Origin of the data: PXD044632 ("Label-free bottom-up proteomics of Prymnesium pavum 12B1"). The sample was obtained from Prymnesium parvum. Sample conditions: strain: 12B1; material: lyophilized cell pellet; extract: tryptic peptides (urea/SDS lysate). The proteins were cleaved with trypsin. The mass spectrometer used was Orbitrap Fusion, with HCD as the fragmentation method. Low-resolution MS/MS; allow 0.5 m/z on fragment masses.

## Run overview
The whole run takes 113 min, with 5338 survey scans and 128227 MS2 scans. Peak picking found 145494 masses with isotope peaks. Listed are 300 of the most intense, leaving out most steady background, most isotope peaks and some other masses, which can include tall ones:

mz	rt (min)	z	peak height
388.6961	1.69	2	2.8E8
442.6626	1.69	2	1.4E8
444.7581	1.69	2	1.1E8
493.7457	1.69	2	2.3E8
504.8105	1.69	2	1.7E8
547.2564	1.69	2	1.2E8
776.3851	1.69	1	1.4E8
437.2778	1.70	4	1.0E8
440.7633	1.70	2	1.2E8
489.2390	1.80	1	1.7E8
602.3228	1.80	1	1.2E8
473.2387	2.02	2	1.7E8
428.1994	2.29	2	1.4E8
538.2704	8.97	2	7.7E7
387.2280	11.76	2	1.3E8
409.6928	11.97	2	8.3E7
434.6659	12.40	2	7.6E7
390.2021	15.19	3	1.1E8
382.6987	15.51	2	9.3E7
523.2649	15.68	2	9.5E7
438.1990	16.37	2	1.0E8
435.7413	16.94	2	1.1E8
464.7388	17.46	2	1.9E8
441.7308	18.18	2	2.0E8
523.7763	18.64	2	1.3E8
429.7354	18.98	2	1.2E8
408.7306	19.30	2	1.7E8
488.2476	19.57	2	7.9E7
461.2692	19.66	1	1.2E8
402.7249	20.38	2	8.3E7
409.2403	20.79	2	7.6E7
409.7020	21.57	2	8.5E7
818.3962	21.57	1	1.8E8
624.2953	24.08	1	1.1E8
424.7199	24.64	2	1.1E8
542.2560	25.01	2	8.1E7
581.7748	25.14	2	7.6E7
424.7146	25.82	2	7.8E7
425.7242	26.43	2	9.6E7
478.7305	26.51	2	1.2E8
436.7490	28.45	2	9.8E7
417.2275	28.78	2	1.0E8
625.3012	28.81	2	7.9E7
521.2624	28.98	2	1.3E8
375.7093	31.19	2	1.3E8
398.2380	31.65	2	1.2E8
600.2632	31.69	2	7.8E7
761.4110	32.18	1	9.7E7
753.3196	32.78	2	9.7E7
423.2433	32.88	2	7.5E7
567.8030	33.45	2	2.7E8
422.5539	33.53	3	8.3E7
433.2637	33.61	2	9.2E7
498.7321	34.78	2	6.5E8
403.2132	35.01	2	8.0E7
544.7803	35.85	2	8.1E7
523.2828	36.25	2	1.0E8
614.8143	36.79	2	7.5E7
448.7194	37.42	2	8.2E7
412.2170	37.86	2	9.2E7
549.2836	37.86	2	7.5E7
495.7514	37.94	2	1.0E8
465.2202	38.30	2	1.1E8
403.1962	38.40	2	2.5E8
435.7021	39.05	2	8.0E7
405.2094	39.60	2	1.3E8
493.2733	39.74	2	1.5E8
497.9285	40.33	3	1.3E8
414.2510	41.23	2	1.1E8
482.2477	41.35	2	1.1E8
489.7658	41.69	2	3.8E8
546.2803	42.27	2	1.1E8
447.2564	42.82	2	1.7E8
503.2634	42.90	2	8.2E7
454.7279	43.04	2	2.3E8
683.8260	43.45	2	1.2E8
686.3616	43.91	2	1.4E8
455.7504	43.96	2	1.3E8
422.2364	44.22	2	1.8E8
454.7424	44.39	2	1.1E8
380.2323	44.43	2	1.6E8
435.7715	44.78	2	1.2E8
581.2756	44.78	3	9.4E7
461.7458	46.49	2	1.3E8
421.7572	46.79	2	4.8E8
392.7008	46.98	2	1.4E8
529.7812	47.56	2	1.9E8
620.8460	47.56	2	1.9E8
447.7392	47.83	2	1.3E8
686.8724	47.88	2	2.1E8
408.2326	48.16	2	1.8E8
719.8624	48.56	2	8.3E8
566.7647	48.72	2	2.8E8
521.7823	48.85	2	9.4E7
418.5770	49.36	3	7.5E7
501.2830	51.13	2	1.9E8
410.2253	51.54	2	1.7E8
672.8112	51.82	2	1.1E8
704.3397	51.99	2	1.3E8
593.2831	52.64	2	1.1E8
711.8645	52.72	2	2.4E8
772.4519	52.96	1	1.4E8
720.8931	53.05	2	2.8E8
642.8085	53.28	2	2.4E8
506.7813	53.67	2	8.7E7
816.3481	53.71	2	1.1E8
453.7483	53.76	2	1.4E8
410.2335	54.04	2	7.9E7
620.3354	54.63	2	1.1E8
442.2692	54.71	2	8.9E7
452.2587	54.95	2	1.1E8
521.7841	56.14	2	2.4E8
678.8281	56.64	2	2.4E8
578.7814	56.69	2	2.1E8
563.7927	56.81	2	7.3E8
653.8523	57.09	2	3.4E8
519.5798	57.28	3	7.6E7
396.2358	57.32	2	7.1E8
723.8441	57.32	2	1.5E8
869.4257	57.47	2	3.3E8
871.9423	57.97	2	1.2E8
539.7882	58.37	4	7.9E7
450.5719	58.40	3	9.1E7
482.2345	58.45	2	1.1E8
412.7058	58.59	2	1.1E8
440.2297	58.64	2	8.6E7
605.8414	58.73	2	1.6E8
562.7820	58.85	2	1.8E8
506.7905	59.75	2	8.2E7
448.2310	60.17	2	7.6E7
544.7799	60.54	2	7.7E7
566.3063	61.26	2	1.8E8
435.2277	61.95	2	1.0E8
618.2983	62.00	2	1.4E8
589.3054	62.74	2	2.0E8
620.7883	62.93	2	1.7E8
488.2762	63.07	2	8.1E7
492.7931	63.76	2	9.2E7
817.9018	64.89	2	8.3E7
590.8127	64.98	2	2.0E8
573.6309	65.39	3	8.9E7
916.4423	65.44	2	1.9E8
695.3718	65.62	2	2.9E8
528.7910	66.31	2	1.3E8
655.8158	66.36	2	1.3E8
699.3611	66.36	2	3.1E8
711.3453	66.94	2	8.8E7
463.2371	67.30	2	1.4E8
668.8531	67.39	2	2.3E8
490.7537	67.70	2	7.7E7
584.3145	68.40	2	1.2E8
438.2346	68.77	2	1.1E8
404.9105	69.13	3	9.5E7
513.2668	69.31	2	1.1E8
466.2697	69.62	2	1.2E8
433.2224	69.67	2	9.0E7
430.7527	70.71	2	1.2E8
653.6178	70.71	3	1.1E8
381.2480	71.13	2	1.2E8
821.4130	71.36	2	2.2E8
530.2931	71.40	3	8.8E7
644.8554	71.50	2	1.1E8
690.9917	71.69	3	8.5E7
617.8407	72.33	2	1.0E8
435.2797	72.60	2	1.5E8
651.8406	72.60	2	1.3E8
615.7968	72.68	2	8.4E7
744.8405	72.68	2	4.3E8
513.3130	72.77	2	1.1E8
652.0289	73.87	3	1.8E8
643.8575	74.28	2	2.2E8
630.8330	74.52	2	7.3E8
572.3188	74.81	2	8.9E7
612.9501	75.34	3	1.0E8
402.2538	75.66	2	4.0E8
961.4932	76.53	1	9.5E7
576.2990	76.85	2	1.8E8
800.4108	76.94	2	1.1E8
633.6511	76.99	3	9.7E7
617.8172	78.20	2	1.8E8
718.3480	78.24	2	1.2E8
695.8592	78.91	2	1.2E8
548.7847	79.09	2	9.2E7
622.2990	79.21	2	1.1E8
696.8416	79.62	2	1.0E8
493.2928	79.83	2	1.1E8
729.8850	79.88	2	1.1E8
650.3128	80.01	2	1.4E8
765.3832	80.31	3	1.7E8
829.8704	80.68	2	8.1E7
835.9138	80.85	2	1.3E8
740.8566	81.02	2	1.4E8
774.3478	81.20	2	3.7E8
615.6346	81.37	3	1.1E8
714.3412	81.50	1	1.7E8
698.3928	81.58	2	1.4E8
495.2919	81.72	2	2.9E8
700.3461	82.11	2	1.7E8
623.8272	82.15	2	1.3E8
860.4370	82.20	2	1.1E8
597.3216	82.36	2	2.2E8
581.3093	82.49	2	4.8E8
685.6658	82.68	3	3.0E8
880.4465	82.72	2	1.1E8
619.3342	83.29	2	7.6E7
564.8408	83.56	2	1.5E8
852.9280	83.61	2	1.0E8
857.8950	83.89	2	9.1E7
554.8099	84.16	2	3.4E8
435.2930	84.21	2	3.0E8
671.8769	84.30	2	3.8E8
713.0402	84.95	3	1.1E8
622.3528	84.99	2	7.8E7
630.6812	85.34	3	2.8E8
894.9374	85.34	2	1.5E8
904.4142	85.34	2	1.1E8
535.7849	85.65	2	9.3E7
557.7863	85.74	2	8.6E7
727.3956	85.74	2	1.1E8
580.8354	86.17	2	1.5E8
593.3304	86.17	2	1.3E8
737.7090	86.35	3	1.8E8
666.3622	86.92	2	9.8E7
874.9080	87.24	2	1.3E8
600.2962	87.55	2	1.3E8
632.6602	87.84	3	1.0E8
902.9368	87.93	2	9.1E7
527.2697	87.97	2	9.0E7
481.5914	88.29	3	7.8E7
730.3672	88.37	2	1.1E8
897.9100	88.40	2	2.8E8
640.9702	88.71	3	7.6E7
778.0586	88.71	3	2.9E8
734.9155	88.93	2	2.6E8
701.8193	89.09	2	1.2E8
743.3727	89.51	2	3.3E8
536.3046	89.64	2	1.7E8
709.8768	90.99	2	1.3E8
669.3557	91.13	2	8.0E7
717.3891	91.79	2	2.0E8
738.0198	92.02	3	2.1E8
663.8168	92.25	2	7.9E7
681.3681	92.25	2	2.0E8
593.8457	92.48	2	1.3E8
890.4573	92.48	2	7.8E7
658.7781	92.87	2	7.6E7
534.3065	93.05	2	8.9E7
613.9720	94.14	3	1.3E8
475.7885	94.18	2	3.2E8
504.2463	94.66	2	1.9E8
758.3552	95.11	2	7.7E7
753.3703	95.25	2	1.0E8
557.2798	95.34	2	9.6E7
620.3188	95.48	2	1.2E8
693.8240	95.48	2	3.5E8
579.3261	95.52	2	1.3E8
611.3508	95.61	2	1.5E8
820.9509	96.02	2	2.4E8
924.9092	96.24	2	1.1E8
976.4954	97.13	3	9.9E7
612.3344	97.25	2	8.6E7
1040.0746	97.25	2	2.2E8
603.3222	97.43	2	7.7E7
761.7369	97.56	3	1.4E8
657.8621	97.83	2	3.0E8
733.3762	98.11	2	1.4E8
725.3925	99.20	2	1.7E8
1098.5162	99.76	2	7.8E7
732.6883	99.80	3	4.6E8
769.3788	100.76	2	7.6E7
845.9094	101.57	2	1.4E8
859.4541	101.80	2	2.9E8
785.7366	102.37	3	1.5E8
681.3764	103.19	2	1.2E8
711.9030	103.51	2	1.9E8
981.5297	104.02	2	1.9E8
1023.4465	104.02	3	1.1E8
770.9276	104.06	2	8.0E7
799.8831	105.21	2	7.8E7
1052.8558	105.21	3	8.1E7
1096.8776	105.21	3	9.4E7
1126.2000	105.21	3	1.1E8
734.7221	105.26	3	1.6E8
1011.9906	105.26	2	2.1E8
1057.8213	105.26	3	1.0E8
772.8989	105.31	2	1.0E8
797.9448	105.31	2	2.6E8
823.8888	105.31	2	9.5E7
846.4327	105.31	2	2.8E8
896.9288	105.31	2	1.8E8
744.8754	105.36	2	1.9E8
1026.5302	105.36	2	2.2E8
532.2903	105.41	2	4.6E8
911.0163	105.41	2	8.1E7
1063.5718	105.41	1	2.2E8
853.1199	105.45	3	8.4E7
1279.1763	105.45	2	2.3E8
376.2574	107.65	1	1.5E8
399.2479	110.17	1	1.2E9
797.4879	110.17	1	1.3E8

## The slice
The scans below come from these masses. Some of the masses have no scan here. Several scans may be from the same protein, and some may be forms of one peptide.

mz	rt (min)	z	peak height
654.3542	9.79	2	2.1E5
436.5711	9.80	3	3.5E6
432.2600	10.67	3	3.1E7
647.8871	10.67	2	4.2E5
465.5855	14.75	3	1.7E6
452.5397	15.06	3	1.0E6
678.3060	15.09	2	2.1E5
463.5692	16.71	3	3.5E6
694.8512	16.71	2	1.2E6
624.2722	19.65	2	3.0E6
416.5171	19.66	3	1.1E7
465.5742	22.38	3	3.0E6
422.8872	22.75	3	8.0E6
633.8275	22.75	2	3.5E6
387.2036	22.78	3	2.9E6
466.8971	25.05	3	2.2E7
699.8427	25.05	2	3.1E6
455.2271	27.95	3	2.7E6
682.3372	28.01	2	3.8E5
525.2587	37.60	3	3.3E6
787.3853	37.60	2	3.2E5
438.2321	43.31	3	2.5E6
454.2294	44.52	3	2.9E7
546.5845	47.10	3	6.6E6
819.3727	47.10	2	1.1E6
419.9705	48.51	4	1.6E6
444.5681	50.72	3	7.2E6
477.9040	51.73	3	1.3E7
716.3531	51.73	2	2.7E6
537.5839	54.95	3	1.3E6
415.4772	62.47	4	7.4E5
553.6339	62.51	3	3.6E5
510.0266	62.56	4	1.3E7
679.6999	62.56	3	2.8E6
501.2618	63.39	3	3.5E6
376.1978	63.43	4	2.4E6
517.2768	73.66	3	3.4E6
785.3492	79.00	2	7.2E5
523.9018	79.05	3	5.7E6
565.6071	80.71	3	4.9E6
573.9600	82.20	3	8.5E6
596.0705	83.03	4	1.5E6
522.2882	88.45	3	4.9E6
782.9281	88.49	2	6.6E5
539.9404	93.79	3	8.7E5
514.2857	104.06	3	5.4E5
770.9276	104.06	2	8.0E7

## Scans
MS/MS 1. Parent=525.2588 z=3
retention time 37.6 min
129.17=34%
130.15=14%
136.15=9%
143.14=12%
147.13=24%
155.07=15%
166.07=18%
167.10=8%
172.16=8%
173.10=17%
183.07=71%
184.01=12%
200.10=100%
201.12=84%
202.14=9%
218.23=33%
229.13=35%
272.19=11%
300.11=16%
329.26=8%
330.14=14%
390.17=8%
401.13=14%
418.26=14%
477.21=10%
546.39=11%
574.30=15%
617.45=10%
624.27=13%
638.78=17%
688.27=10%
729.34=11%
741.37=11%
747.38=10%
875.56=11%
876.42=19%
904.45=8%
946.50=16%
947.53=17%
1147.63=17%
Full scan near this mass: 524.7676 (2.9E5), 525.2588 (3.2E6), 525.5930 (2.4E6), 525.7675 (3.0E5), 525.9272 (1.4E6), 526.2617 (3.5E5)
Top candidate: AQVEAEAEEAKAEAK
ID confidence: 0.99
Protein: ADF-H domain-containing protein (AB1Y20_016788, A0AB34IB35)
Fragment assignments:
129.17: y1-H2O
147.13: y1
172.16: a2
183.07: b2-NH3
200.10: b2
218.23: y2
329.26: y3-H2O
330.14: y3-NH3
401.13: y4-NH3
418.26: y4
546.39: y5
617.45: y6
638.78: y12++
688.27: y13++
875.56: y8
946.50: y9

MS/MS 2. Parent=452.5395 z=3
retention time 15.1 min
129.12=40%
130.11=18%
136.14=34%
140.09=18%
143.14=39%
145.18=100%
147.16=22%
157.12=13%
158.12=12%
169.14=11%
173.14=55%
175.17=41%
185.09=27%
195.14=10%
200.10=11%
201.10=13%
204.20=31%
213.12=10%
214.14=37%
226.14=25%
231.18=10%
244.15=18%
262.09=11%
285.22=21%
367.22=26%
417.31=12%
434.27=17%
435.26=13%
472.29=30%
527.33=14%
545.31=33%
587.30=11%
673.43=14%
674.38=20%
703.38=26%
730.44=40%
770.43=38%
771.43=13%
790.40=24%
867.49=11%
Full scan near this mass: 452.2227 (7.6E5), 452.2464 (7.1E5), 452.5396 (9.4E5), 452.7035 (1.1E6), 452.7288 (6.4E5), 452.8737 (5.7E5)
Top candidate: AAC[Carbamidomethyl]DAHGEQLQR
ID confidence: 0.99
Protein: Choline/carnitine acyltransferase domain-containing protein (AB1Y20_020186, A0AB34JXE7)
Fragment assignments:
143.14: b2
157.12: y1-H2O
175.17: y1
285.22: y2-H2O or b3-H2O
434.27: y7++
673.43: y5
730.44: y6
867.49: y7

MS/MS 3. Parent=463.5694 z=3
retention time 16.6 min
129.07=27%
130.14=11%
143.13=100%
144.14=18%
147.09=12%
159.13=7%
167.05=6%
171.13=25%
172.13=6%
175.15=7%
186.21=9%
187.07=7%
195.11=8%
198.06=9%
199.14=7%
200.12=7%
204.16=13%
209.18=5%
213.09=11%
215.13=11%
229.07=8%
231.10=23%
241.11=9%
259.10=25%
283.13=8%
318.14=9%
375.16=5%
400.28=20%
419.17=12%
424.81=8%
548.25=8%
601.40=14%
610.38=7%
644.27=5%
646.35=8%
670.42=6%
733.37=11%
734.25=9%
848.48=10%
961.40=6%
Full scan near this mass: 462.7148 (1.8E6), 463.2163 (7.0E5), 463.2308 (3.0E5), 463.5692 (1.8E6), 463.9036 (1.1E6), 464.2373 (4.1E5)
Top candidate: AVEELNGKETNGK
ID confidence: 0.99
Protein: Polyadenylate-binding protein (AB1Y20_007523, A0AB34IY51)
Fragment assignments:
129.07: y1-H2O
143.13: a2
147.09: y1
171.13: b2
204.16: y2
215.13: b4++
318.14: y3
419.17: y4
548.25: y5
733.37: y7

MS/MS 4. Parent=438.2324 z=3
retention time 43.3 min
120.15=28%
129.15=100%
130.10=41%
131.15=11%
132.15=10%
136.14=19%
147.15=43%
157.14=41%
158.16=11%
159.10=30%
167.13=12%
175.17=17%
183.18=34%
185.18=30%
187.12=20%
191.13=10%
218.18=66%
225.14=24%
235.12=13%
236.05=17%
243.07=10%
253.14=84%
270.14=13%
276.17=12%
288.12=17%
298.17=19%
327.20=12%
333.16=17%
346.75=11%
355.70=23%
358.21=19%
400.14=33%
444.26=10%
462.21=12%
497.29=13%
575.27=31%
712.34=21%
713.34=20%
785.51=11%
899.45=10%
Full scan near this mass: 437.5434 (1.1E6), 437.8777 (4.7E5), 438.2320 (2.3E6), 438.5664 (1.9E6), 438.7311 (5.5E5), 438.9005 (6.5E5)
Top candidate: DHFKPILEDAK
ID confidence: 0.99
Protein: EF-hand domain-containing protein (AB1Y20_013672, A0AB34IHZ3)
Fragment assignments:
120.15: immonium F
129.15: y1-H2O
147.15: y1
167.13: y3++
218.18: y2
225.14: a2
235.12: b2-H2O
253.14: b2
288.12: y5++
333.16: y3
400.14: b3
444.26: y4-H2O
462.21: y4
575.27: y5
785.51: y7

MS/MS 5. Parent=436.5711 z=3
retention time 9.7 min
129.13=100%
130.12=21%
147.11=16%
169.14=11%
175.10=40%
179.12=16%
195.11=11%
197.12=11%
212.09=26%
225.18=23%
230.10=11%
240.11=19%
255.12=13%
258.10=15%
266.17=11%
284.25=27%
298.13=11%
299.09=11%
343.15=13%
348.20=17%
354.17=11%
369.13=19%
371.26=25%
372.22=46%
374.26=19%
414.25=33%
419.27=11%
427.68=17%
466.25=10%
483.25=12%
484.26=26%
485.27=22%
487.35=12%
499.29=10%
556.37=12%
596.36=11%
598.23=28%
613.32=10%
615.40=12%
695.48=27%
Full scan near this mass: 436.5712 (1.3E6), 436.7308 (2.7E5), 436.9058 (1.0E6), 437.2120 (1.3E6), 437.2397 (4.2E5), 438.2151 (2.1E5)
Top candidate: IKQENPNLSHK
ID confidence: 0.99
Protein: YABBY protein C-terminal domain-containing protein (AB1Y20_002657, A0AB34J975)
Fragment assignments:
129.13: y1-H2O
147.11: y1
225.18: b2-NH3
266.17: y2-H2O
284.25: y2
348.20: y6++
354.17: y3-NH3
371.26: y3
484.26: y4
499.29: b4
598.23: y5 or y10++
613.32: b5
695.48: y6

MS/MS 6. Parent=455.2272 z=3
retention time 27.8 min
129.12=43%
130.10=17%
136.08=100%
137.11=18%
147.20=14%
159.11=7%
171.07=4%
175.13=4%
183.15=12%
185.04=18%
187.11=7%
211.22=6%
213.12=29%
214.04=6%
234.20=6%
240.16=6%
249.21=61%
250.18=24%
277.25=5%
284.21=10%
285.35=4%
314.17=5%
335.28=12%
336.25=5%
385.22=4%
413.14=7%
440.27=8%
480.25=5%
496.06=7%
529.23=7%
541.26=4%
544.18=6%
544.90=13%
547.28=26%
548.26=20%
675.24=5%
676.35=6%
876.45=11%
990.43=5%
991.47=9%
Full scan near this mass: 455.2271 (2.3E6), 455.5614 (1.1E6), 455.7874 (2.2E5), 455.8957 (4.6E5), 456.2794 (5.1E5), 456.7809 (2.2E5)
Top candidate: YIPDAEKPDTSK
ID confidence: 0.99
Protein: L-type lectin-like domain-containing protein (AB1Y20_006791, A0AB34J1P1)
Fragment assignments:
129.12: y1-H2O
136.08: immonium Y
147.20: y1
234.20: y2
249.21: a2
277.25: b2
335.28: y3
496.06: y9++
529.23: y5-H2O
544.18: y10++
547.28: y5
675.24: y6
990.43: y9

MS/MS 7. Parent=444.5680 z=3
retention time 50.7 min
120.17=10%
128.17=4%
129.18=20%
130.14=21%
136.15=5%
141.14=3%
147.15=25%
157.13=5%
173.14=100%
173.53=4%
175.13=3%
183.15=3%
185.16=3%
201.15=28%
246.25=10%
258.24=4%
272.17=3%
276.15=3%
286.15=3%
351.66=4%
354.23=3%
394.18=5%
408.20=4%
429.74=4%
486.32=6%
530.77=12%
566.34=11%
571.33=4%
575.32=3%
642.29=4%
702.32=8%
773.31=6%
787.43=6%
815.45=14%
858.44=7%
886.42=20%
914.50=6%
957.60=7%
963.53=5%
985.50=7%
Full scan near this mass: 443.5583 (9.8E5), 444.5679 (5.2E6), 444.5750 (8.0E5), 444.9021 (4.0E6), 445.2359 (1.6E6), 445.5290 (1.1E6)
Top candidate: SLAPSDRDMLVK
ID confidence: 0.99
Protein: Cyclic nucleotide-binding domain-containing protein (AB1Y20_006980, A0AB34J013)
Fragment assignments:
129.18: y1-H2O
130.14: y1-NH3
147.15: y1
173.14: a2
183.15: b2-H2O
201.15: b2
246.25: y2
272.17: b3
286.15: b6++
530.77: y9++
566.34: y10++
571.33: b6
858.44: y7-H2O
963.53: y8

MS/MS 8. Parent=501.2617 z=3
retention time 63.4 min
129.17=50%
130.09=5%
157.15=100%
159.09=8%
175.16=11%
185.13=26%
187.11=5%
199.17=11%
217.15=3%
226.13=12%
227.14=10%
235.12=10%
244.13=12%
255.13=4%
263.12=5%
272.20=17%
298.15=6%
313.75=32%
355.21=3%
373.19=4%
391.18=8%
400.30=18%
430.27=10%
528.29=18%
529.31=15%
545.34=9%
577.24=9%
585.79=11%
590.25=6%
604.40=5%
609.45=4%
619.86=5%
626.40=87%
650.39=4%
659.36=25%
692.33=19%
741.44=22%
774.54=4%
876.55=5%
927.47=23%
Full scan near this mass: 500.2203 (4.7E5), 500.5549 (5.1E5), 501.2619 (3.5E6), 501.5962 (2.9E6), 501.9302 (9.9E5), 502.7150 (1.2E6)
Top candidate: AIFDKWDPEKPR
ID confidence: 0.99
Protein: Uncharacterized protein (AB1Y20_022078, A0AB34JF42)
Fragment assignments:
157.15: a2 or y1-H2O
159.09: immonium W
175.16: y1
185.13: b2
255.13: y2-NH3
272.20: y2
313.75: y5++
400.30: y3
528.29: y8++
529.31: y4
585.79: y9++
609.45: y5-NH3
626.40: y5
650.39: y10-H2O++
659.36: y10++
741.44: y6
876.55: b7
927.47: y7

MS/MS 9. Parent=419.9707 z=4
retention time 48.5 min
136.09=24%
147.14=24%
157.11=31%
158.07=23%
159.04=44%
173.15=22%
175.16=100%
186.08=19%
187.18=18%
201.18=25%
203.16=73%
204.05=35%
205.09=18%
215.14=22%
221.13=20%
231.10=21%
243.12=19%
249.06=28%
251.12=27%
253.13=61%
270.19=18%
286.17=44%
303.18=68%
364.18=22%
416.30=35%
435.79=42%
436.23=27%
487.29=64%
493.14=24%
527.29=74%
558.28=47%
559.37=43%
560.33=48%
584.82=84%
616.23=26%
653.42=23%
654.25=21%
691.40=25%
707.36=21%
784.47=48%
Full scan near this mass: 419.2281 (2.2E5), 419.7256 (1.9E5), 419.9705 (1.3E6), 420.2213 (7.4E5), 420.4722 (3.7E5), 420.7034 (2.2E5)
Top candidate: LEEHDLRPAEALQR
ID confidence: 0.99
Protein: L-type lectin-like domain-containing protein (AB1Y20_006791, A0AB34J1P1)
Fragment assignments:
157.11: y1-H2O
175.16: y1
215.14: a2
243.12: b2
303.18: y2
416.30: y3
436.23: y11+++
487.29: y4
527.29: y9++
584.82: y10++
616.23: y5
653.42: y11++
784.47: y7

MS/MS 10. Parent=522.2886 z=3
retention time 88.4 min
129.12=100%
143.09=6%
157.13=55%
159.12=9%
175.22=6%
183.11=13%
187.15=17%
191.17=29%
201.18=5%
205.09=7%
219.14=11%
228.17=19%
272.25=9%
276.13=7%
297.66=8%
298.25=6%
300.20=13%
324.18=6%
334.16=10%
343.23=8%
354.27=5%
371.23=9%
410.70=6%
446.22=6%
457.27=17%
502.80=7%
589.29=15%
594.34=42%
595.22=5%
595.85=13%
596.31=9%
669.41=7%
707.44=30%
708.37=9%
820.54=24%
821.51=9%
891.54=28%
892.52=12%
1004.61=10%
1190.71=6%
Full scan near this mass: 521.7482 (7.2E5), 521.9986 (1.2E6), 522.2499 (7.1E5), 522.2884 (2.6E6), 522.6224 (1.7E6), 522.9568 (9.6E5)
Top candidate: GVAFGELALLHNAPR
ID confidence: 0.99
Protein: Cyclic nucleotide-binding domain-containing protein (AB1Y20_006980, A0AB34J013)
Fragment assignments:
129.12: a2
157.13: b2
175.22: y1
228.17: b3
272.25: y2
297.66: y5++
343.23: y3
354.27: y6++
410.70: y7++
446.22: y8++
457.27: y4
502.80: y9++
594.34: y5
595.22: y5 isotope
595.85: y11++
669.41: y12++
707.44: y6
708.37: y6 isotope
820.54: y7
821.51: y7 isotope
891.54: y8
892.52: y8 isotope
1004.61: y9
1190.71: y11

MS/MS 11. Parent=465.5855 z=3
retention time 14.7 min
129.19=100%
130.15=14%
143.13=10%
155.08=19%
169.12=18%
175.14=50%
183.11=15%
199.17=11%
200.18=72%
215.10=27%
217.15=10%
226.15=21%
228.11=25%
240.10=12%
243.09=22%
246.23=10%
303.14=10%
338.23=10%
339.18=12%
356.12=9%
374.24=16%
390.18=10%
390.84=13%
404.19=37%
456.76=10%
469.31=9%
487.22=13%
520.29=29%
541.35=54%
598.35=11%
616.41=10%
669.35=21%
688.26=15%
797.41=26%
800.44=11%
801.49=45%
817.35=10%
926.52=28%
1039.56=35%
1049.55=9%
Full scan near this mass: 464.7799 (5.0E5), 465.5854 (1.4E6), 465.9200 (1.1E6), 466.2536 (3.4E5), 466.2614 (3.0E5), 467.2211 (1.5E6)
Top candidate: KNILEQQHTQR
ID confidence: 0.99
Protein: Polyadenylate-binding protein (AB1Y20_007523, A0AB34IY51)
Fragment assignments:
175.14: y1
215.10: a2
226.15: b2-NH3
243.09: b2
303.14: y2
338.23: b3-H2O
339.18: b3-NH3
356.12: b3
390.18: y6-H2O++
404.19: y3
469.31: b4
520.29: y8++
541.35: y4
598.35: b5
669.35: y5
797.41: y6
926.52: y7
1039.56: y8

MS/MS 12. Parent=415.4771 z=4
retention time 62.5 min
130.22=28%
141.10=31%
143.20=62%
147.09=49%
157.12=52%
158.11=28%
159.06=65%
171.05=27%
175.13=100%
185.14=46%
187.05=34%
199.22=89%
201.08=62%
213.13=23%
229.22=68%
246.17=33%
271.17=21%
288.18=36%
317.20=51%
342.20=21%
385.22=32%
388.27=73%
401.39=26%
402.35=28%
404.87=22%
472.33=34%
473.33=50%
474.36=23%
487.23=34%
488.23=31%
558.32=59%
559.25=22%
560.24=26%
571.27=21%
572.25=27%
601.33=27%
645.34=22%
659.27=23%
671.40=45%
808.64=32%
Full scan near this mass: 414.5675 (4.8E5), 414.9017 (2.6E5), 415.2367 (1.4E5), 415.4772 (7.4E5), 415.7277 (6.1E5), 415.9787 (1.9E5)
Top candidate: LLDAETAHHLAVAAAR
ID confidence: 0.99
Protein: Dihydroorotate dehydrogenase (quinone), mitochondrial (AB1Y20_008795, A0AB34ISH9)
Fragment assignments:
157.12: y1-H2O
159.06: y3++
175.13: y1
199.22: a2
246.17: y2
317.20: y3
342.20: b3
388.27: y4
404.87: y8++
473.33: y9++
487.23: y5
558.32: y6
659.27: y13++
671.40: y7

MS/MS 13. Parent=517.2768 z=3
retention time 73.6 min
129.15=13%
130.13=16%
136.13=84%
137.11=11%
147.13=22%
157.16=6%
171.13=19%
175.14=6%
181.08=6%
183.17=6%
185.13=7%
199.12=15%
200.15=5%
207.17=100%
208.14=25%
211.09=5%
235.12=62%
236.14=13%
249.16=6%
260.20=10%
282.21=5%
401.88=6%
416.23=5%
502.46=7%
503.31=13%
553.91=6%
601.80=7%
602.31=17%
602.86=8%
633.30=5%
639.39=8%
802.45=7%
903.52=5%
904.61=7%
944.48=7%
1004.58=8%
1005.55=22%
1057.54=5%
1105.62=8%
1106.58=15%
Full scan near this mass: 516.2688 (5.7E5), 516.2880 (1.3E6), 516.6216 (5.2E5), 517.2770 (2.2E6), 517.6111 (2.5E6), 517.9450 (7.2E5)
Top candidate: AYLPTTTYHEILK
ID confidence: 0.99
Protein: Uncharacterized protein (AB1Y20_016233, A0AB34IC63)
Fragment assignments:
129.15: y1-H2O
130.13: y1-NH3
136.13: immonium Y
147.13: y1
207.17: a2
235.12: b2
260.20: y2
502.46: y4
602.31: y10++
639.39: y5
802.45: y6
903.52: y7
1004.58: y8
1105.62: y9

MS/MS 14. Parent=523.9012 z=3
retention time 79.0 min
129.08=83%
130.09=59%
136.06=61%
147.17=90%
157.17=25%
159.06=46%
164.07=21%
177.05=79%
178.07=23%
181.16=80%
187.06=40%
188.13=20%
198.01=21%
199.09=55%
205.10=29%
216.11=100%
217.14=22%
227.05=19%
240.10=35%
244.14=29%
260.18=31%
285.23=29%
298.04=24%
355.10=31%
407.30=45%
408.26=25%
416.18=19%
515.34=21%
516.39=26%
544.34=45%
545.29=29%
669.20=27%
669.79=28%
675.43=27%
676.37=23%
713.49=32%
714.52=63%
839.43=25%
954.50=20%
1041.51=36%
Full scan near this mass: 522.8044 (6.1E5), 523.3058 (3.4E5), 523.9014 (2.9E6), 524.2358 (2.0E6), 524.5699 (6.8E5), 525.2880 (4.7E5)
Top candidate: SQQDASDYMHFLK
ID confidence: 0.99
Protein: Cyclic nucleotide-binding domain-containing protein (AB1Y20_006980, A0AB34J013)
Fragment assignments:
129.08: y1-H2O
136.06: immonium Y
147.17: y1
198.01: b2-H2O
199.09: b2-NH3
216.11: b2
260.18: y2
407.30: y3
544.34: y4
675.43: y5

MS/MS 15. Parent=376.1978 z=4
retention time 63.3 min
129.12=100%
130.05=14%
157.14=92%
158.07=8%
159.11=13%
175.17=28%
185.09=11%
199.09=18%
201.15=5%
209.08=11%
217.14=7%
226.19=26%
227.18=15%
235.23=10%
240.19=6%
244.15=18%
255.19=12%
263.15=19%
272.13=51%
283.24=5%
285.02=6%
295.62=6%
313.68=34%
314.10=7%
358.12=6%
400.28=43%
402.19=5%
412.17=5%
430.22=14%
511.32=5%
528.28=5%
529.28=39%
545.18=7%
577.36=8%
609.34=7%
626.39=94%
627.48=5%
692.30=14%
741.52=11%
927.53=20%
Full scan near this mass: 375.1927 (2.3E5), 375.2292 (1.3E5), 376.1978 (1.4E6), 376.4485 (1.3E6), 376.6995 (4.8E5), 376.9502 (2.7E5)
The same neutral mass as scan 8, at another charge and at about the same time. Recurring here: scan 8's y2, y3, y4, y5, y5++, y6, y7 and y8++.
Top candidate: AIFDKWDPEKPR
ID confidence: 0.99
Protein: Uncharacterized protein (AB1Y20_022078, A0AB34JF42)
Fragment assignments:
157.14: a2 or y1-H2O
159.11: immonium W
175.17: y1
185.09: b2
255.19: y2-NH3
272.13: y2
313.68: y5++
400.28: y3
511.32: y4-H2O
528.28: y8++
529.28: y4
609.34: y5-NH3
626.39: y5
627.48: y5 isotope
741.52: y6
927.53: y7

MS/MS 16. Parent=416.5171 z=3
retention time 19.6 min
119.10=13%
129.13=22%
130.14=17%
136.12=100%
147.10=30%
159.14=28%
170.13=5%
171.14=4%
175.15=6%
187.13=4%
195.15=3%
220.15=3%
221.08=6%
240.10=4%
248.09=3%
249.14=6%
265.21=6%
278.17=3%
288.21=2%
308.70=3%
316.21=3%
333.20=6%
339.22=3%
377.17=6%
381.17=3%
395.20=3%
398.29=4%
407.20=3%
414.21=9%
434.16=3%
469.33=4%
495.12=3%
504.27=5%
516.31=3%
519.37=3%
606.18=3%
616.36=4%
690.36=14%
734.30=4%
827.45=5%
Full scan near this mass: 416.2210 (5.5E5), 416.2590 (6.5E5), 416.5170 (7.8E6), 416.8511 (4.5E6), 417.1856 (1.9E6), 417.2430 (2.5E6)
Top candidate: YEQHGEGNWK
ID confidence: 0.98
Protein: H(+)-exporting diphosphatase (AB1Y20_003728, A0AB34J831)
Fragment assignments:
129.13: y1-H2O
136.12: immonium Y
147.10: y1
159.14: immonium W
265.21: a2
316.21: y2-NH3
333.20: y2
414.21: y7++
504.27: y4
690.36: y6
827.45: y7

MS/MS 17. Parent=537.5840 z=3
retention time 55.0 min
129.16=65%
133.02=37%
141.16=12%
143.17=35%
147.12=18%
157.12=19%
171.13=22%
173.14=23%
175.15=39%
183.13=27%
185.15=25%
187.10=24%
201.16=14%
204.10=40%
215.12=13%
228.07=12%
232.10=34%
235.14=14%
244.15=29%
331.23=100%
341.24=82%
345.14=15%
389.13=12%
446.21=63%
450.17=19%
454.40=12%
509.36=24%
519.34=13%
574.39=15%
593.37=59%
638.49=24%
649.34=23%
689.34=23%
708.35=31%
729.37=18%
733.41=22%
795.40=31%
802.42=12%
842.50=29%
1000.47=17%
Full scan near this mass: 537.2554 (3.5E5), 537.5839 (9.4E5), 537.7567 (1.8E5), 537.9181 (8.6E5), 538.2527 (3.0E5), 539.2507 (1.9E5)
Top candidate: EAVKVEC[Carbamidomethyl]SDFDGVR
ID confidence: 0.99
Protein: Arp2/3 complex 34 kDa subunit (AB1Y20_023017, A0AB34JCU1)
Fragment assignments:
157.12: y1-H2O
173.14: a2
175.15: y1
183.13: b2-H2O
201.16: b2
331.23: y3
446.21: y4
509.36: b5-H2O
574.39: b10-H2O++
593.37: y5
708.35: y6
795.40: y7
1000.47: b9-H2O

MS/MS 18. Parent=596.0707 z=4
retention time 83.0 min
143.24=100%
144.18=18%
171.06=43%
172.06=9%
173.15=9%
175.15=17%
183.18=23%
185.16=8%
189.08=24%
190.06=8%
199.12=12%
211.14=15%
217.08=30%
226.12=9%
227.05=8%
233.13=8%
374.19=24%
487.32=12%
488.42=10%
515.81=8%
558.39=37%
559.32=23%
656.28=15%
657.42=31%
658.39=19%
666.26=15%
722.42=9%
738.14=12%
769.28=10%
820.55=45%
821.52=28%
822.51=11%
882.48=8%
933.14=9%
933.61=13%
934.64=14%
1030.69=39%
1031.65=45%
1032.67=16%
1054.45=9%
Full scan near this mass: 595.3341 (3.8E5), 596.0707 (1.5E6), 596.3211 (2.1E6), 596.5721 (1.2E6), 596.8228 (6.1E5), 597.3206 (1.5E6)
Top candidate: AVSEMNGHLLGNKPLYVALAQR
ID confidence: 0.90
Protein: Polyadenylate-binding protein (AB1Y20_007523, A0AB34IY51)
Fragment assignments:
143.24: a2
171.06: b2
175.15: y1
374.19: y3
487.32: y4
515.81: y9++
558.39: y5
657.42: y6
722.42: y13++
738.14: y20+++
820.55: y7
821.52: y7 isotope
933.61: y8
1030.69: y9

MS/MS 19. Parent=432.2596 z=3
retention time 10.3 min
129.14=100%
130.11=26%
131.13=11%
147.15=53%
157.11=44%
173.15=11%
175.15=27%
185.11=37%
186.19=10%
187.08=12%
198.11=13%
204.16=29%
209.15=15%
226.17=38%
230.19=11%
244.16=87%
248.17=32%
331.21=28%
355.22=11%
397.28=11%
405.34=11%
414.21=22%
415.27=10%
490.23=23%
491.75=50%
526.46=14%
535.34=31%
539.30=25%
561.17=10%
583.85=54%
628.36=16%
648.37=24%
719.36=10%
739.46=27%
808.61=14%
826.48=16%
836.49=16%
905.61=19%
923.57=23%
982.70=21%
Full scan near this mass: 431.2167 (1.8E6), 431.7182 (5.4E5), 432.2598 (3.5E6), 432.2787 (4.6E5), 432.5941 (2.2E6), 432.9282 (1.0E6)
Top candidate: ALKLASHSRGVR
ID confidence: 0.90
Protein: Ion transport domain-containing protein (AB1Y20_007957, A0AB34ITA7)
Fragment assignments:
175.15: y1
185.11: b2
244.16: y4++
331.21: y3
491.75: y9++
561.17: b11++
808.61: b8
982.70: y9

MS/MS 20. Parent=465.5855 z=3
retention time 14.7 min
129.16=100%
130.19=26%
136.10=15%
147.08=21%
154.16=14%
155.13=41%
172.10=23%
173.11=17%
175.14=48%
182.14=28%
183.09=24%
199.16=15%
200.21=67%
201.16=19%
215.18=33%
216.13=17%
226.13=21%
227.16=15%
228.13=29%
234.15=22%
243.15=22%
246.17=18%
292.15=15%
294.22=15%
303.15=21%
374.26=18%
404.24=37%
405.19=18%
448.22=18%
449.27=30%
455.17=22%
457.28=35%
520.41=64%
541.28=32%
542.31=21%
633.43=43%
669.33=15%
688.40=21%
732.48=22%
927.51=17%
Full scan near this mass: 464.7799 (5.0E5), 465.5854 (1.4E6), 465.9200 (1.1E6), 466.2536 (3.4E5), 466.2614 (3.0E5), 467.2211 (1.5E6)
Same precursor as scan 11 and at about the same time. The peaks in common include scan 11's b2, y1, y2, y3, y4, y5 and y8++.
Top candidate: KNILEQQHTQR
ID confidence: 0.99
Protein: Polyadenylate-binding protein (AB1Y20_007523, A0AB34IY51)
Fragment assignments:
175.14: y1
215.18: a2
226.13: b2-NH3
243.15: b2
303.15: y2
404.24: y3
520.41: y8++
541.28: y4
669.33: y5

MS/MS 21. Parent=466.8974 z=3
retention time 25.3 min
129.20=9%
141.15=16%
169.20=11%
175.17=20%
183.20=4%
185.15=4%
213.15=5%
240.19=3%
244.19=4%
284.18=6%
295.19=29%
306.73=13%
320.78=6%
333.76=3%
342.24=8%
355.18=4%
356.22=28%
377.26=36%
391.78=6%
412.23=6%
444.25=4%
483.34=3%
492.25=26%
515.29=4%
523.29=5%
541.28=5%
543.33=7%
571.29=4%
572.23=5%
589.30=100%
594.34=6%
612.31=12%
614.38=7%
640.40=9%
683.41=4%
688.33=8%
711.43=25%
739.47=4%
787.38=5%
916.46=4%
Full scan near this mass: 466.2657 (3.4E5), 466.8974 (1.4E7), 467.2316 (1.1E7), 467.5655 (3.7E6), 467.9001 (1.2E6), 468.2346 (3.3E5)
Top candidate: APADKEVVPDSDR
ID confidence: 0.99
Protein: H(+)-exporting diphosphatase (AB1Y20_003728, A0AB34J831)
Fragment assignments:
141.15: a2
169.20: b2
175.17: y1
240.19: b3
295.19: y5++
306.73: b6++
355.18: b4
356.22: b7++
377.26: y3
483.34: b5
492.25: y4
572.23: y5-NH3
589.30: y5
594.34: b6-H2O
612.31: b6
688.33: y6
711.43: b7
787.38: y7
916.46: y8

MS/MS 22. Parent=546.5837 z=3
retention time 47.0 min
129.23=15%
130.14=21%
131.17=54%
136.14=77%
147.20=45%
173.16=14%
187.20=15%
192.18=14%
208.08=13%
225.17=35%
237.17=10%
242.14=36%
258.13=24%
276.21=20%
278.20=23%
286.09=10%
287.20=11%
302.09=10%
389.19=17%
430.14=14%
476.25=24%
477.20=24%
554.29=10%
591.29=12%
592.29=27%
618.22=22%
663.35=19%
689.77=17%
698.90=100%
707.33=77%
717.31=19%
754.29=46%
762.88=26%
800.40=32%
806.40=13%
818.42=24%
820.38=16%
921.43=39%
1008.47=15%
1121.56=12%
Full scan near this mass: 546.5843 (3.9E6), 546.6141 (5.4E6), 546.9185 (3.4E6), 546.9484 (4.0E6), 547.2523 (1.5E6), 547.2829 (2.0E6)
Top candidate: YTSHEVTIDDAQMK
ID confidence: 0.99
Protein: EF-hand domain-containing protein (AB1Y20_013672, A0AB34IHZ3)
Fragment assignments:
130.14: y1-NH3
136.14: immonium Y
147.20: y1
237.17: a2
278.20: y2
389.19: y3-NH3
477.20: y4
592.29: y5
618.22: b5
707.33: y6
717.31: b6
800.40: b7-H2O
818.42: b7
820.38: y7
921.43: y8

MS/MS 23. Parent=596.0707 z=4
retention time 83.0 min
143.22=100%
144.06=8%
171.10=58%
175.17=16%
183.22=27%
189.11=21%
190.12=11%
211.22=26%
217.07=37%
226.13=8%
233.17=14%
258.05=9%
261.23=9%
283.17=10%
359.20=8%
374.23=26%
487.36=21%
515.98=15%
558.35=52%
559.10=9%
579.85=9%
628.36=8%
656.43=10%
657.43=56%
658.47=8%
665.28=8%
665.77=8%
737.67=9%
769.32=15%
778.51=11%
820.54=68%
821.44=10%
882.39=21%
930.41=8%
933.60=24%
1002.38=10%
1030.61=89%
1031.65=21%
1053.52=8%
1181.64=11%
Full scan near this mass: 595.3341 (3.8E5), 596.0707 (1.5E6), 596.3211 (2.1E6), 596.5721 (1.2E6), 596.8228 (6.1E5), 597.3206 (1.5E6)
The same precursor as scan 18 and at about the same time. The peaks in common include scan 18's y3, y4, y5, y6, y7, y8, y9 and y9++.
Top candidate: AVSEMNGHLLGNKPLYVALAQR
ID confidence: 0.99
Protein: Polyadenylate-binding protein (AB1Y20_007523, A0AB34IY51)
Fragment assignments:
143.22: a2
171.10: b2
175.17: y1
258.05: b3
359.20: a4
374.23: y3
487.36: y4
515.98: y9++
558.35: y5
579.85: y10++
657.43: y6
658.47: y6 isotope
665.28: y12++
778.51: y14++
820.54: y7
821.44: y7 isotope
933.60: y8
1030.61: y9
1031.65: y9 isotope

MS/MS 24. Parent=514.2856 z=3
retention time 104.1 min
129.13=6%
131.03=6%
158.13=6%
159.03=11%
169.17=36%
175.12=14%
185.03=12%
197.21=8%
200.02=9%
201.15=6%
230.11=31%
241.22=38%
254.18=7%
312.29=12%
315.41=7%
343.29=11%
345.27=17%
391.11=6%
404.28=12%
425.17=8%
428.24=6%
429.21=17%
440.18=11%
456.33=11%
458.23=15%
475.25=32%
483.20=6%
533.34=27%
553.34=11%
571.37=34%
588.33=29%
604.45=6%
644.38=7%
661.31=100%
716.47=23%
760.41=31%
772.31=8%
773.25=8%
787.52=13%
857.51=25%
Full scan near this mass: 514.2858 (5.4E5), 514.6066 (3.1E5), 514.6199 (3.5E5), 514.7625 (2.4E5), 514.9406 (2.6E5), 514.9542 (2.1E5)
Top candidate: TGAIIDIPVGAGMLGR
ID confidence: 0.99
Protein: ATP synthase subunit alpha (AB1Y20_004605, A0AB34IZR1)
Fragment assignments:
131.03: a2
158.13: y1-NH3
159.03: b2
175.12: y1
230.11: b3
343.29: b4
345.27: y3
428.24: a5
429.21: y9++
456.33: b5
458.23: y4-H2O
533.34: y5
553.34: b6-H2O
571.37: b6
604.45: y6
644.38: y7-NH3
661.31: y7
760.41: y8
857.51: y9

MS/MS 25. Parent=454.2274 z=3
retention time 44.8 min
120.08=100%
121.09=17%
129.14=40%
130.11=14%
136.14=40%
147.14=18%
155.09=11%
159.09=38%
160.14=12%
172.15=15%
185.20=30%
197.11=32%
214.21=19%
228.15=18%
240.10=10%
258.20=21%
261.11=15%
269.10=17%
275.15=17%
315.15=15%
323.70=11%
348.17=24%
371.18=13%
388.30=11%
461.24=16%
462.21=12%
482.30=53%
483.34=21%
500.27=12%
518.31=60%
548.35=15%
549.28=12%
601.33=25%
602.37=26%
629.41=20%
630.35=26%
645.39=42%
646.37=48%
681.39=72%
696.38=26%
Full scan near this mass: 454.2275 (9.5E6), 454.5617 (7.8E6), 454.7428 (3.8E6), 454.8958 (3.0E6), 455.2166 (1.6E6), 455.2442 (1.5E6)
Top candidate: GRPGNFSPSWQK
ID confidence: 0.99
Protein: Uncharacterized protein (AB1Y20_022078, A0AB34JF42)
Fragment assignments:
120.08: immonium F
129.14: y1-H2O
147.14: y1
159.09: immonium W
197.11: b2-NH3
214.21: b2
258.20: y2-NH3
275.15: y2
315.15: b6++
461.24: y3
482.30: b5
483.34: b5 isotope
548.35: y4
629.41: b6
645.39: y5

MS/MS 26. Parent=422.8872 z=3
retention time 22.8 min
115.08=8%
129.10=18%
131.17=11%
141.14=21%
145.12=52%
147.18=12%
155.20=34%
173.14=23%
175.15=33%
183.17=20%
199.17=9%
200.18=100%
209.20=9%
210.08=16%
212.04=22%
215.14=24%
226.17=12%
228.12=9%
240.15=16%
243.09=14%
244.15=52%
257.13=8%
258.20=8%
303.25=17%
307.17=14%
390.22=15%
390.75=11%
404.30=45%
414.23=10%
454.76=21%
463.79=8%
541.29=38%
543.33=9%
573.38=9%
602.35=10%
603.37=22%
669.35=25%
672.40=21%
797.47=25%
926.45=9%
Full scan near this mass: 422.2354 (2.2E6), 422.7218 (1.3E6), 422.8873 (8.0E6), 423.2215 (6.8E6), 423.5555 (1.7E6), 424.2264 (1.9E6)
Against scan 11, the neutral mass is about 128.09 Da lighter. Shared peaks include that scan's y1, y2, y3, y4, y5, y6 and y7. Shifted by that mass: that scan's b3 to 228.12 (b2 here).
Top candidate: NILEQQHTQR
ID confidence: 0.99
Protein: Polyadenylate-binding protein (AB1Y20_007523, A0AB34IY51)
Fragment assignments:
175.15: y1
200.18: a2
210.08: b2-H2O
228.12: b2
303.25: y2
390.22: y6-H2O++
404.30: y3
454.76: y7-H2O++
463.79: y7++
541.29: y4
669.35: y5
797.47: y6
926.45: y7

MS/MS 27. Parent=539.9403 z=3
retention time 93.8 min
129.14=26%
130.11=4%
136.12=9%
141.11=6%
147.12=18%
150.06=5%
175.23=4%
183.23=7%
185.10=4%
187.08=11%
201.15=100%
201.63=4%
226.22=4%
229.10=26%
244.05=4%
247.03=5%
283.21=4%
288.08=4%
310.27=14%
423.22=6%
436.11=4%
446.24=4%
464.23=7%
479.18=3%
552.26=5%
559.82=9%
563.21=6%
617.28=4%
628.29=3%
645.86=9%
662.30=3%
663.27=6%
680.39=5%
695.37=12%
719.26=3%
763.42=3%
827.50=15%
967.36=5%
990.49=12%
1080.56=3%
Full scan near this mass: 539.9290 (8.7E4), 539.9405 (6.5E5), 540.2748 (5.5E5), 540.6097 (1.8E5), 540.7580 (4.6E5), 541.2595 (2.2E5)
Top candidate: DLVGDKYFQELYK
ID confidence: 0.99
Protein: Arp2/3 complex 34 kDa subunit (AB1Y20_023017, A0AB34JCU1)
Fragment assignments:
129.14: y1-H2O
136.12: immonium Y
147.12: y1
201.15: a2
229.10: b2
310.27: y2
423.22: y3
552.26: y4
559.82: y8++
617.28: y9++
628.29: b6
645.86: y10++ or b11-H2O++
662.30: y5-H2O
663.27: y5-NH3
680.39: y5
695.37: y11++
827.50: y6
990.49: y7

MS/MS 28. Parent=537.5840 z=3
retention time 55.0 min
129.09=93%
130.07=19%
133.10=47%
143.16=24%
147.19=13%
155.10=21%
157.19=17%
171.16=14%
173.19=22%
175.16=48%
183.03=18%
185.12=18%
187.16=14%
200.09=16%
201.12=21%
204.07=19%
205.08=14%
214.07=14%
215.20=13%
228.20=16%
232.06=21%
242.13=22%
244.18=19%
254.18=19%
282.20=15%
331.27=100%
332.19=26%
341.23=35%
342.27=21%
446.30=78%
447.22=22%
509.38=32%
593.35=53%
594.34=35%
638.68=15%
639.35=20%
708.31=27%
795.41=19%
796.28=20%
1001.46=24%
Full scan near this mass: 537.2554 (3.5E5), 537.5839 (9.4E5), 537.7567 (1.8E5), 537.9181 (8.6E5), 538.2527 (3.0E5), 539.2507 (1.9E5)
Same precursor as scan 17 and at about the same time. Shared peaks include scan 17's b2, y1, y3, y4, y5, y6 and y7.
Top candidate: EAVKVEC[Carbamidomethyl]SDFDGVR
ID confidence: 0.99
Protein: Arp2/3 complex 34 kDa subunit (AB1Y20_023017, A0AB34JCU1)
Fragment assignments:
157.19: y1-H2O
173.19: a2
175.16: y1
183.03: b2-H2O
201.12: b2
282.20: b3-H2O
331.27: y3
446.30: y4
447.22: y4 isotope
509.38: b5-H2O
593.35: y5
639.35: b6-NH3
708.31: y6
795.41: y7
1001.46: b9-NH3

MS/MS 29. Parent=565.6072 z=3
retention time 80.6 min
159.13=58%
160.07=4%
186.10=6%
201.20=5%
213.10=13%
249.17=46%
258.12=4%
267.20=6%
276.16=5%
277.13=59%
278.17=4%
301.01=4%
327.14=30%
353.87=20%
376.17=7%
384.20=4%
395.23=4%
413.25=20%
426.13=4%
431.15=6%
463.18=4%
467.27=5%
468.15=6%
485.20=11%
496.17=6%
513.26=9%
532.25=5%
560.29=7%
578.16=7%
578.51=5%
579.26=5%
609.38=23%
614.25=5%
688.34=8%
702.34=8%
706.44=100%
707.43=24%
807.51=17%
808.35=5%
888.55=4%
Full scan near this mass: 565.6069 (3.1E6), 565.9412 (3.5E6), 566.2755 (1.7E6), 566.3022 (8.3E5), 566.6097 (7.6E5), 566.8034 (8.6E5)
Top candidate: FEVPDNWTPPVHEK
ID confidence: 0.99
Protein: Cyclic nucleotide-binding domain-containing protein (AB1Y20_006980, A0AB34J013)
Fragment assignments:
159.13: immonium W
249.17: a2
258.12: y2-H2O
276.16: y2
277.13: b2
353.87: y6++
376.17: b3
413.25: y3
609.38: y5
688.34: y6-H2O
702.34: b6
706.44: y6
707.43: y6 isotope
807.51: y7
808.35: y7 isotope
888.55: b7

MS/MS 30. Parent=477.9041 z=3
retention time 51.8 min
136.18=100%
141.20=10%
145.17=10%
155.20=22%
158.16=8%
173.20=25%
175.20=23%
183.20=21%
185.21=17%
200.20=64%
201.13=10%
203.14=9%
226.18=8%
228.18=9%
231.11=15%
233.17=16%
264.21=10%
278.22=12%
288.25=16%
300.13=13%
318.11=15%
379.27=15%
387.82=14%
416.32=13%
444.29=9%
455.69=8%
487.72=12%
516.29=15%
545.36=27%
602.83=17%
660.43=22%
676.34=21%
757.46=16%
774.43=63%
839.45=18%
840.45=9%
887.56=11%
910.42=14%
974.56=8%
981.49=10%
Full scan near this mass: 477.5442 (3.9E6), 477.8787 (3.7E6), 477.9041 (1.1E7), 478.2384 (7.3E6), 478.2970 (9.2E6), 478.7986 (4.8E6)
Top candidate: NLDDSINDEKLR
ID confidence: 0.99
Protein: Polyadenylate-binding protein (AB1Y20_007523, A0AB34IY51)
Fragment assignments:
158.16: y1-NH3
175.20: y1
200.20: a2
228.18: b2
288.25: y2
387.82: y6++
416.32: y3
444.29: y7++ or b8++
487.72: y8++
602.83: y10++
660.43: y5
757.46: y6-NH3
774.43: y6
887.56: y7
974.56: y8

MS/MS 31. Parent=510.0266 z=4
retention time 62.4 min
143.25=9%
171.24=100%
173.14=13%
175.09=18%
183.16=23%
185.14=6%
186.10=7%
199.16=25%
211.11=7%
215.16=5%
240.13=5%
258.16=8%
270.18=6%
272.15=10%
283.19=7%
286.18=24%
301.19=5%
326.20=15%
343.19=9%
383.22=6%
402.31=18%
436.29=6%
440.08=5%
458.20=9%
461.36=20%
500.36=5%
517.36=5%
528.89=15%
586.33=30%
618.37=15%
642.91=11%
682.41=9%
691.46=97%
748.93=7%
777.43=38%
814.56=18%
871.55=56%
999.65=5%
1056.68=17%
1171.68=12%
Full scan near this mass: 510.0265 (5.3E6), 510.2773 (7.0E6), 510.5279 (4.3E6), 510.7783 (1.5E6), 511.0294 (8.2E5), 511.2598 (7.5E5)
Top candidate: VVDGLGDPIDGKGPVTDVKR
ID confidence: 0.99
Protein: ATP synthase subunit alpha (AB1Y20_004605, A0AB34IZR1)
Fragment assignments:
171.24: a2
175.09: y1
186.10: b4++
199.16: b2
286.18: a3 or y2-NH3
343.19: a4
402.31: y3
436.29: y8++
461.36: y13+++
517.36: y4
528.89: y10++
586.33: y11++
618.37: y5
642.91: y12++
682.41: y13-H2O++
691.46: y13++
748.93: y14++
777.43: y15++
814.56: y7
871.55: y8
999.65: y9
1056.68: y10
1171.68: y11

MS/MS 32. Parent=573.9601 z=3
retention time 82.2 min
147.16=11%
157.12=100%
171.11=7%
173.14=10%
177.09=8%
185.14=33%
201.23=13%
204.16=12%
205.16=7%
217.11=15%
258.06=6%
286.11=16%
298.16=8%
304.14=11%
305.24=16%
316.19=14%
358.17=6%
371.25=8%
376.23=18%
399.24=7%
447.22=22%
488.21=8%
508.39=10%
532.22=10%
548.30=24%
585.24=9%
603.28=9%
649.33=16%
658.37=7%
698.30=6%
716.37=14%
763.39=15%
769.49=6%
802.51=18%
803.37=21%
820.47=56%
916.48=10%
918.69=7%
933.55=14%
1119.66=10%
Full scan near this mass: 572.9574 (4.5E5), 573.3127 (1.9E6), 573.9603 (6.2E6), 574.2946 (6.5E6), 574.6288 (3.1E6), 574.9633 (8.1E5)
Top candidate: AITDSLDALGNTTAATGK
ID confidence: 0.99
Protein: H(+)-exporting diphosphatase (AB1Y20_003728, A0AB34J831)
Fragment assignments:
147.16: y1
157.12: a2
185.14: b2
201.23: b4++
204.16: y2
258.06: a3
286.11: b3
305.24: y3
358.17: y4-H2O
376.23: y4
447.22: y5
488.21: b5
548.30: y6
649.33: y7
698.30: b7-H2O
716.37: b7
763.39: y8
769.49: b8-H2O
803.37: y9-NH3
820.47: y9
916.48: y10-NH3
933.55: y10
1119.66: y12

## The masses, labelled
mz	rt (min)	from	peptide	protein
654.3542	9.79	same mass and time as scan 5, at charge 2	IKQENPNLSHK	YABBY protein C-terminal domain-containing protein (A0AB34J975)
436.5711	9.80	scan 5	IKQENPNLSHK	YABBY protein C-terminal domain-containing protein (A0AB34J975)
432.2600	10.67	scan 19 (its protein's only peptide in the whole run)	ALKLASHSRGVR	Ion transport domain-containing protein (A0AB34ITA7) (rests on one peptide)
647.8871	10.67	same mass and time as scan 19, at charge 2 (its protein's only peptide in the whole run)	ALKLASHSRGVR	Ion transport domain-containing protein (A0AB34ITA7) (rests on one peptide)
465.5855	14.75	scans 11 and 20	KNILEQQHTQR	Polyadenylate-binding protein (A0AB34IY51)
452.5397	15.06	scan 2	AAC[Carbamidomethyl]DAHGEQLQR	Choline/carnitine acyltransferase domain-containing protein (A0AB34JXE7)
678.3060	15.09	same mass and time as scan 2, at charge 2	AAC[Carbamidomethyl]DAHGEQLQR	Choline/carnitine acyltransferase domain-containing protein (A0AB34JXE7)
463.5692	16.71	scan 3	AVEELNGKETNGK	Polyadenylate-binding protein (A0AB34IY51)
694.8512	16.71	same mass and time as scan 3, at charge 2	AVEELNGKETNGK	Polyadenylate-binding protein (A0AB34IY51)
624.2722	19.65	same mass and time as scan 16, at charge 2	YEQHGEGNWK	H(+)-exporting diphosphatase (A0AB34J831)
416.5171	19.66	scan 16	YEQHGEGNWK	H(+)-exporting diphosphatase (A0AB34J831)
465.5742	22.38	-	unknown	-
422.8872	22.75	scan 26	NILEQQHTQR	Polyadenylate-binding protein (A0AB34IY51)
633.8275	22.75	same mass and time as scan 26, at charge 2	NILEQQHTQR	Polyadenylate-binding protein (A0AB34IY51)
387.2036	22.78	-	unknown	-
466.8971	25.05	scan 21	APADKEVVPDSDR	H(+)-exporting diphosphatase (A0AB34J831)
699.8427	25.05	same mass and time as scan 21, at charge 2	APADKEVVPDSDR	H(+)-exporting diphosphatase (A0AB34J831)
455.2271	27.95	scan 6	YIPDAEKPDTSK	L-type lectin-like domain-containing protein (A0AB34J1P1)
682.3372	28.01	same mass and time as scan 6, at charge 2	YIPDAEKPDTSK	L-type lectin-like domain-containing protein (A0AB34J1P1)
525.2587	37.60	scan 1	AQVEAEAEEAKAEAK	ADF-H domain-containing protein (A0AB34IB35)
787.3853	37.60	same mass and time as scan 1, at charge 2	AQVEAEAEEAKAEAK	ADF-H domain-containing protein (A0AB34IB35)
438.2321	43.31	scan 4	DHFKPILEDAK	EF-hand domain-containing protein (A0AB34IHZ3)
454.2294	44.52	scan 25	GRPGNFSPSWQK	Uncharacterized protein (A0AB34JF42)
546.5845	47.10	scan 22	YTSHEVTIDDAQMK	EF-hand domain-containing protein (A0AB34IHZ3)
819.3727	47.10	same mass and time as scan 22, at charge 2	YTSHEVTIDDAQMK	EF-hand domain-containing protein (A0AB34IHZ3)
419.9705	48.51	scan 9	LEEHDLRPAEALQR	L-type lectin-like domain-containing protein (A0AB34J1P1)
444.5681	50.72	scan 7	SLAPSDRDMLVK	Cyclic nucleotide-binding domain-containing protein (A0AB34J013)
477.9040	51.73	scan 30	NLDDSINDEKLR	Polyadenylate-binding protein (A0AB34IY51)
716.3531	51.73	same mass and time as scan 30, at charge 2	NLDDSINDEKLR	Polyadenylate-binding protein (A0AB34IY51)
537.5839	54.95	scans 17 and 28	EAVKVEC[Carbamidomethyl]SDFDGVR	Arp2/3 complex 34 kDa subunit (A0AB34JCU1)
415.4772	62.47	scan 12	LLDAETAHHLAVAAAR	Dihydroorotate dehydrogenase (quinone), mitochondrial (A0AB34ISH9)
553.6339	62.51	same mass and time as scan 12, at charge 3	LLDAETAHHLAVAAAR	Dihydroorotate dehydrogenase (quinone), mitochondrial (A0AB34ISH9)
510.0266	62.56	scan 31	VVDGLGDPIDGKGPVTDVKR	ATP synthase subunit alpha (A0AB34IZR1)
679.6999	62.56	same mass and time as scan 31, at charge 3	VVDGLGDPIDGKGPVTDVKR	ATP synthase subunit alpha (A0AB34IZR1)
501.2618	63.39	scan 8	AIFDKWDPEKPR	Uncharacterized protein (A0AB34JF42)
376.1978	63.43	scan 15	AIFDKWDPEKPR	Uncharacterized protein (A0AB34JF42)
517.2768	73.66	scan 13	AYLPTTTYHEILK	Uncharacterized protein (A0AB34IC63)
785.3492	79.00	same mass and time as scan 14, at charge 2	SQQDASDYMHFLK	Cyclic nucleotide-binding domain-containing protein (A0AB34J013)
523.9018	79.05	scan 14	SQQDASDYMHFLK	Cyclic nucleotide-binding domain-containing protein (A0AB34J013)
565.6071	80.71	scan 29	FEVPDNWTPPVHEK	Cyclic nucleotide-binding domain-containing protein (A0AB34J013)
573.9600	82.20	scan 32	AITDSLDALGNTTAATGK	H(+)-exporting diphosphatase (A0AB34J831)
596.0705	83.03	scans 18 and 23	AVSEMNGHLLGNKPLYVALAQR	Polyadenylate-binding protein (A0AB34IY51)
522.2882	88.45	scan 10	GVAFGELALLHNAPR	Cyclic nucleotide-binding domain-containing protein (A0AB34J013)
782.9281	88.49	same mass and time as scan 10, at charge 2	GVAFGELALLHNAPR	Cyclic nucleotide-binding domain-containing protein (A0AB34J013)
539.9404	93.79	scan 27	DLVGDKYFQELYK	Arp2/3 complex 34 kDa subunit (A0AB34JCU1)
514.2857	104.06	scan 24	TGAIIDIPVGAGMLGR	ATP synthase subunit alpha (A0AB34IZR1)
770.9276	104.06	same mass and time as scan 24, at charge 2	TGAIIDIPVGAGMLGR	ATP synthase subunit alpha (A0AB34IZR1)

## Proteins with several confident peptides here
- Scans 3, 11, 18, 20, 23, 26 and 30: 5 peptides of Polyadenylate-binding protein (AB1Y20_007523, A0AB34IY51). These scans cover residues 245-257, 298-309, 348-369 and 374-384 of its 631 residues.
- Scans 4 and 22: 2 peptides of EF-hand domain-containing protein (AB1Y20_013672, A0AB34IHZ3). These scans cover residues 78-88 and 197-210 of its 677 residues.
- Scans 6 and 9: 2 peptides of L-type lectin-like domain-containing protein (AB1Y20_006791, A0AB34J1P1). These scans cover residues 180-191 and 313-326 of its 452 residues.
- Scans 7, 10, 14 and 29: 4 peptides of Cyclic nucleotide-binding domain-containing protein (AB1Y20_006980, A0AB34J013). These scans cover residues 82-95, 115-126, 175-189 and 217-229 of its 348 residues.
- Scans 8, 15 and 25: 2 peptides of Uncharacterized protein (AB1Y20_022078, A0AB34JF42). These scans cover residues 46-57 and 120-131 of its 137 residues.
- Scans 16, 21 and 32: 3 peptides of H(+)-exporting diphosphatase (AB1Y20_003728, A0AB34J831). These scans cover residues 479-496 and 593-615 of its 797 residues.
- Scans 17, 27 and 28: 2 peptides of Arp2/3 complex 34 kDa subunit (AB1Y20_023017, A0AB34JCU1). These scans cover residues 34-47 and 72-84 of its 313 residues.
- Scans 24 and 31: 2 peptides of ATP synthase subunit alpha (AB1Y20_004605, A0AB34IZR1). These scans cover residues 161-196 of its 580 residues.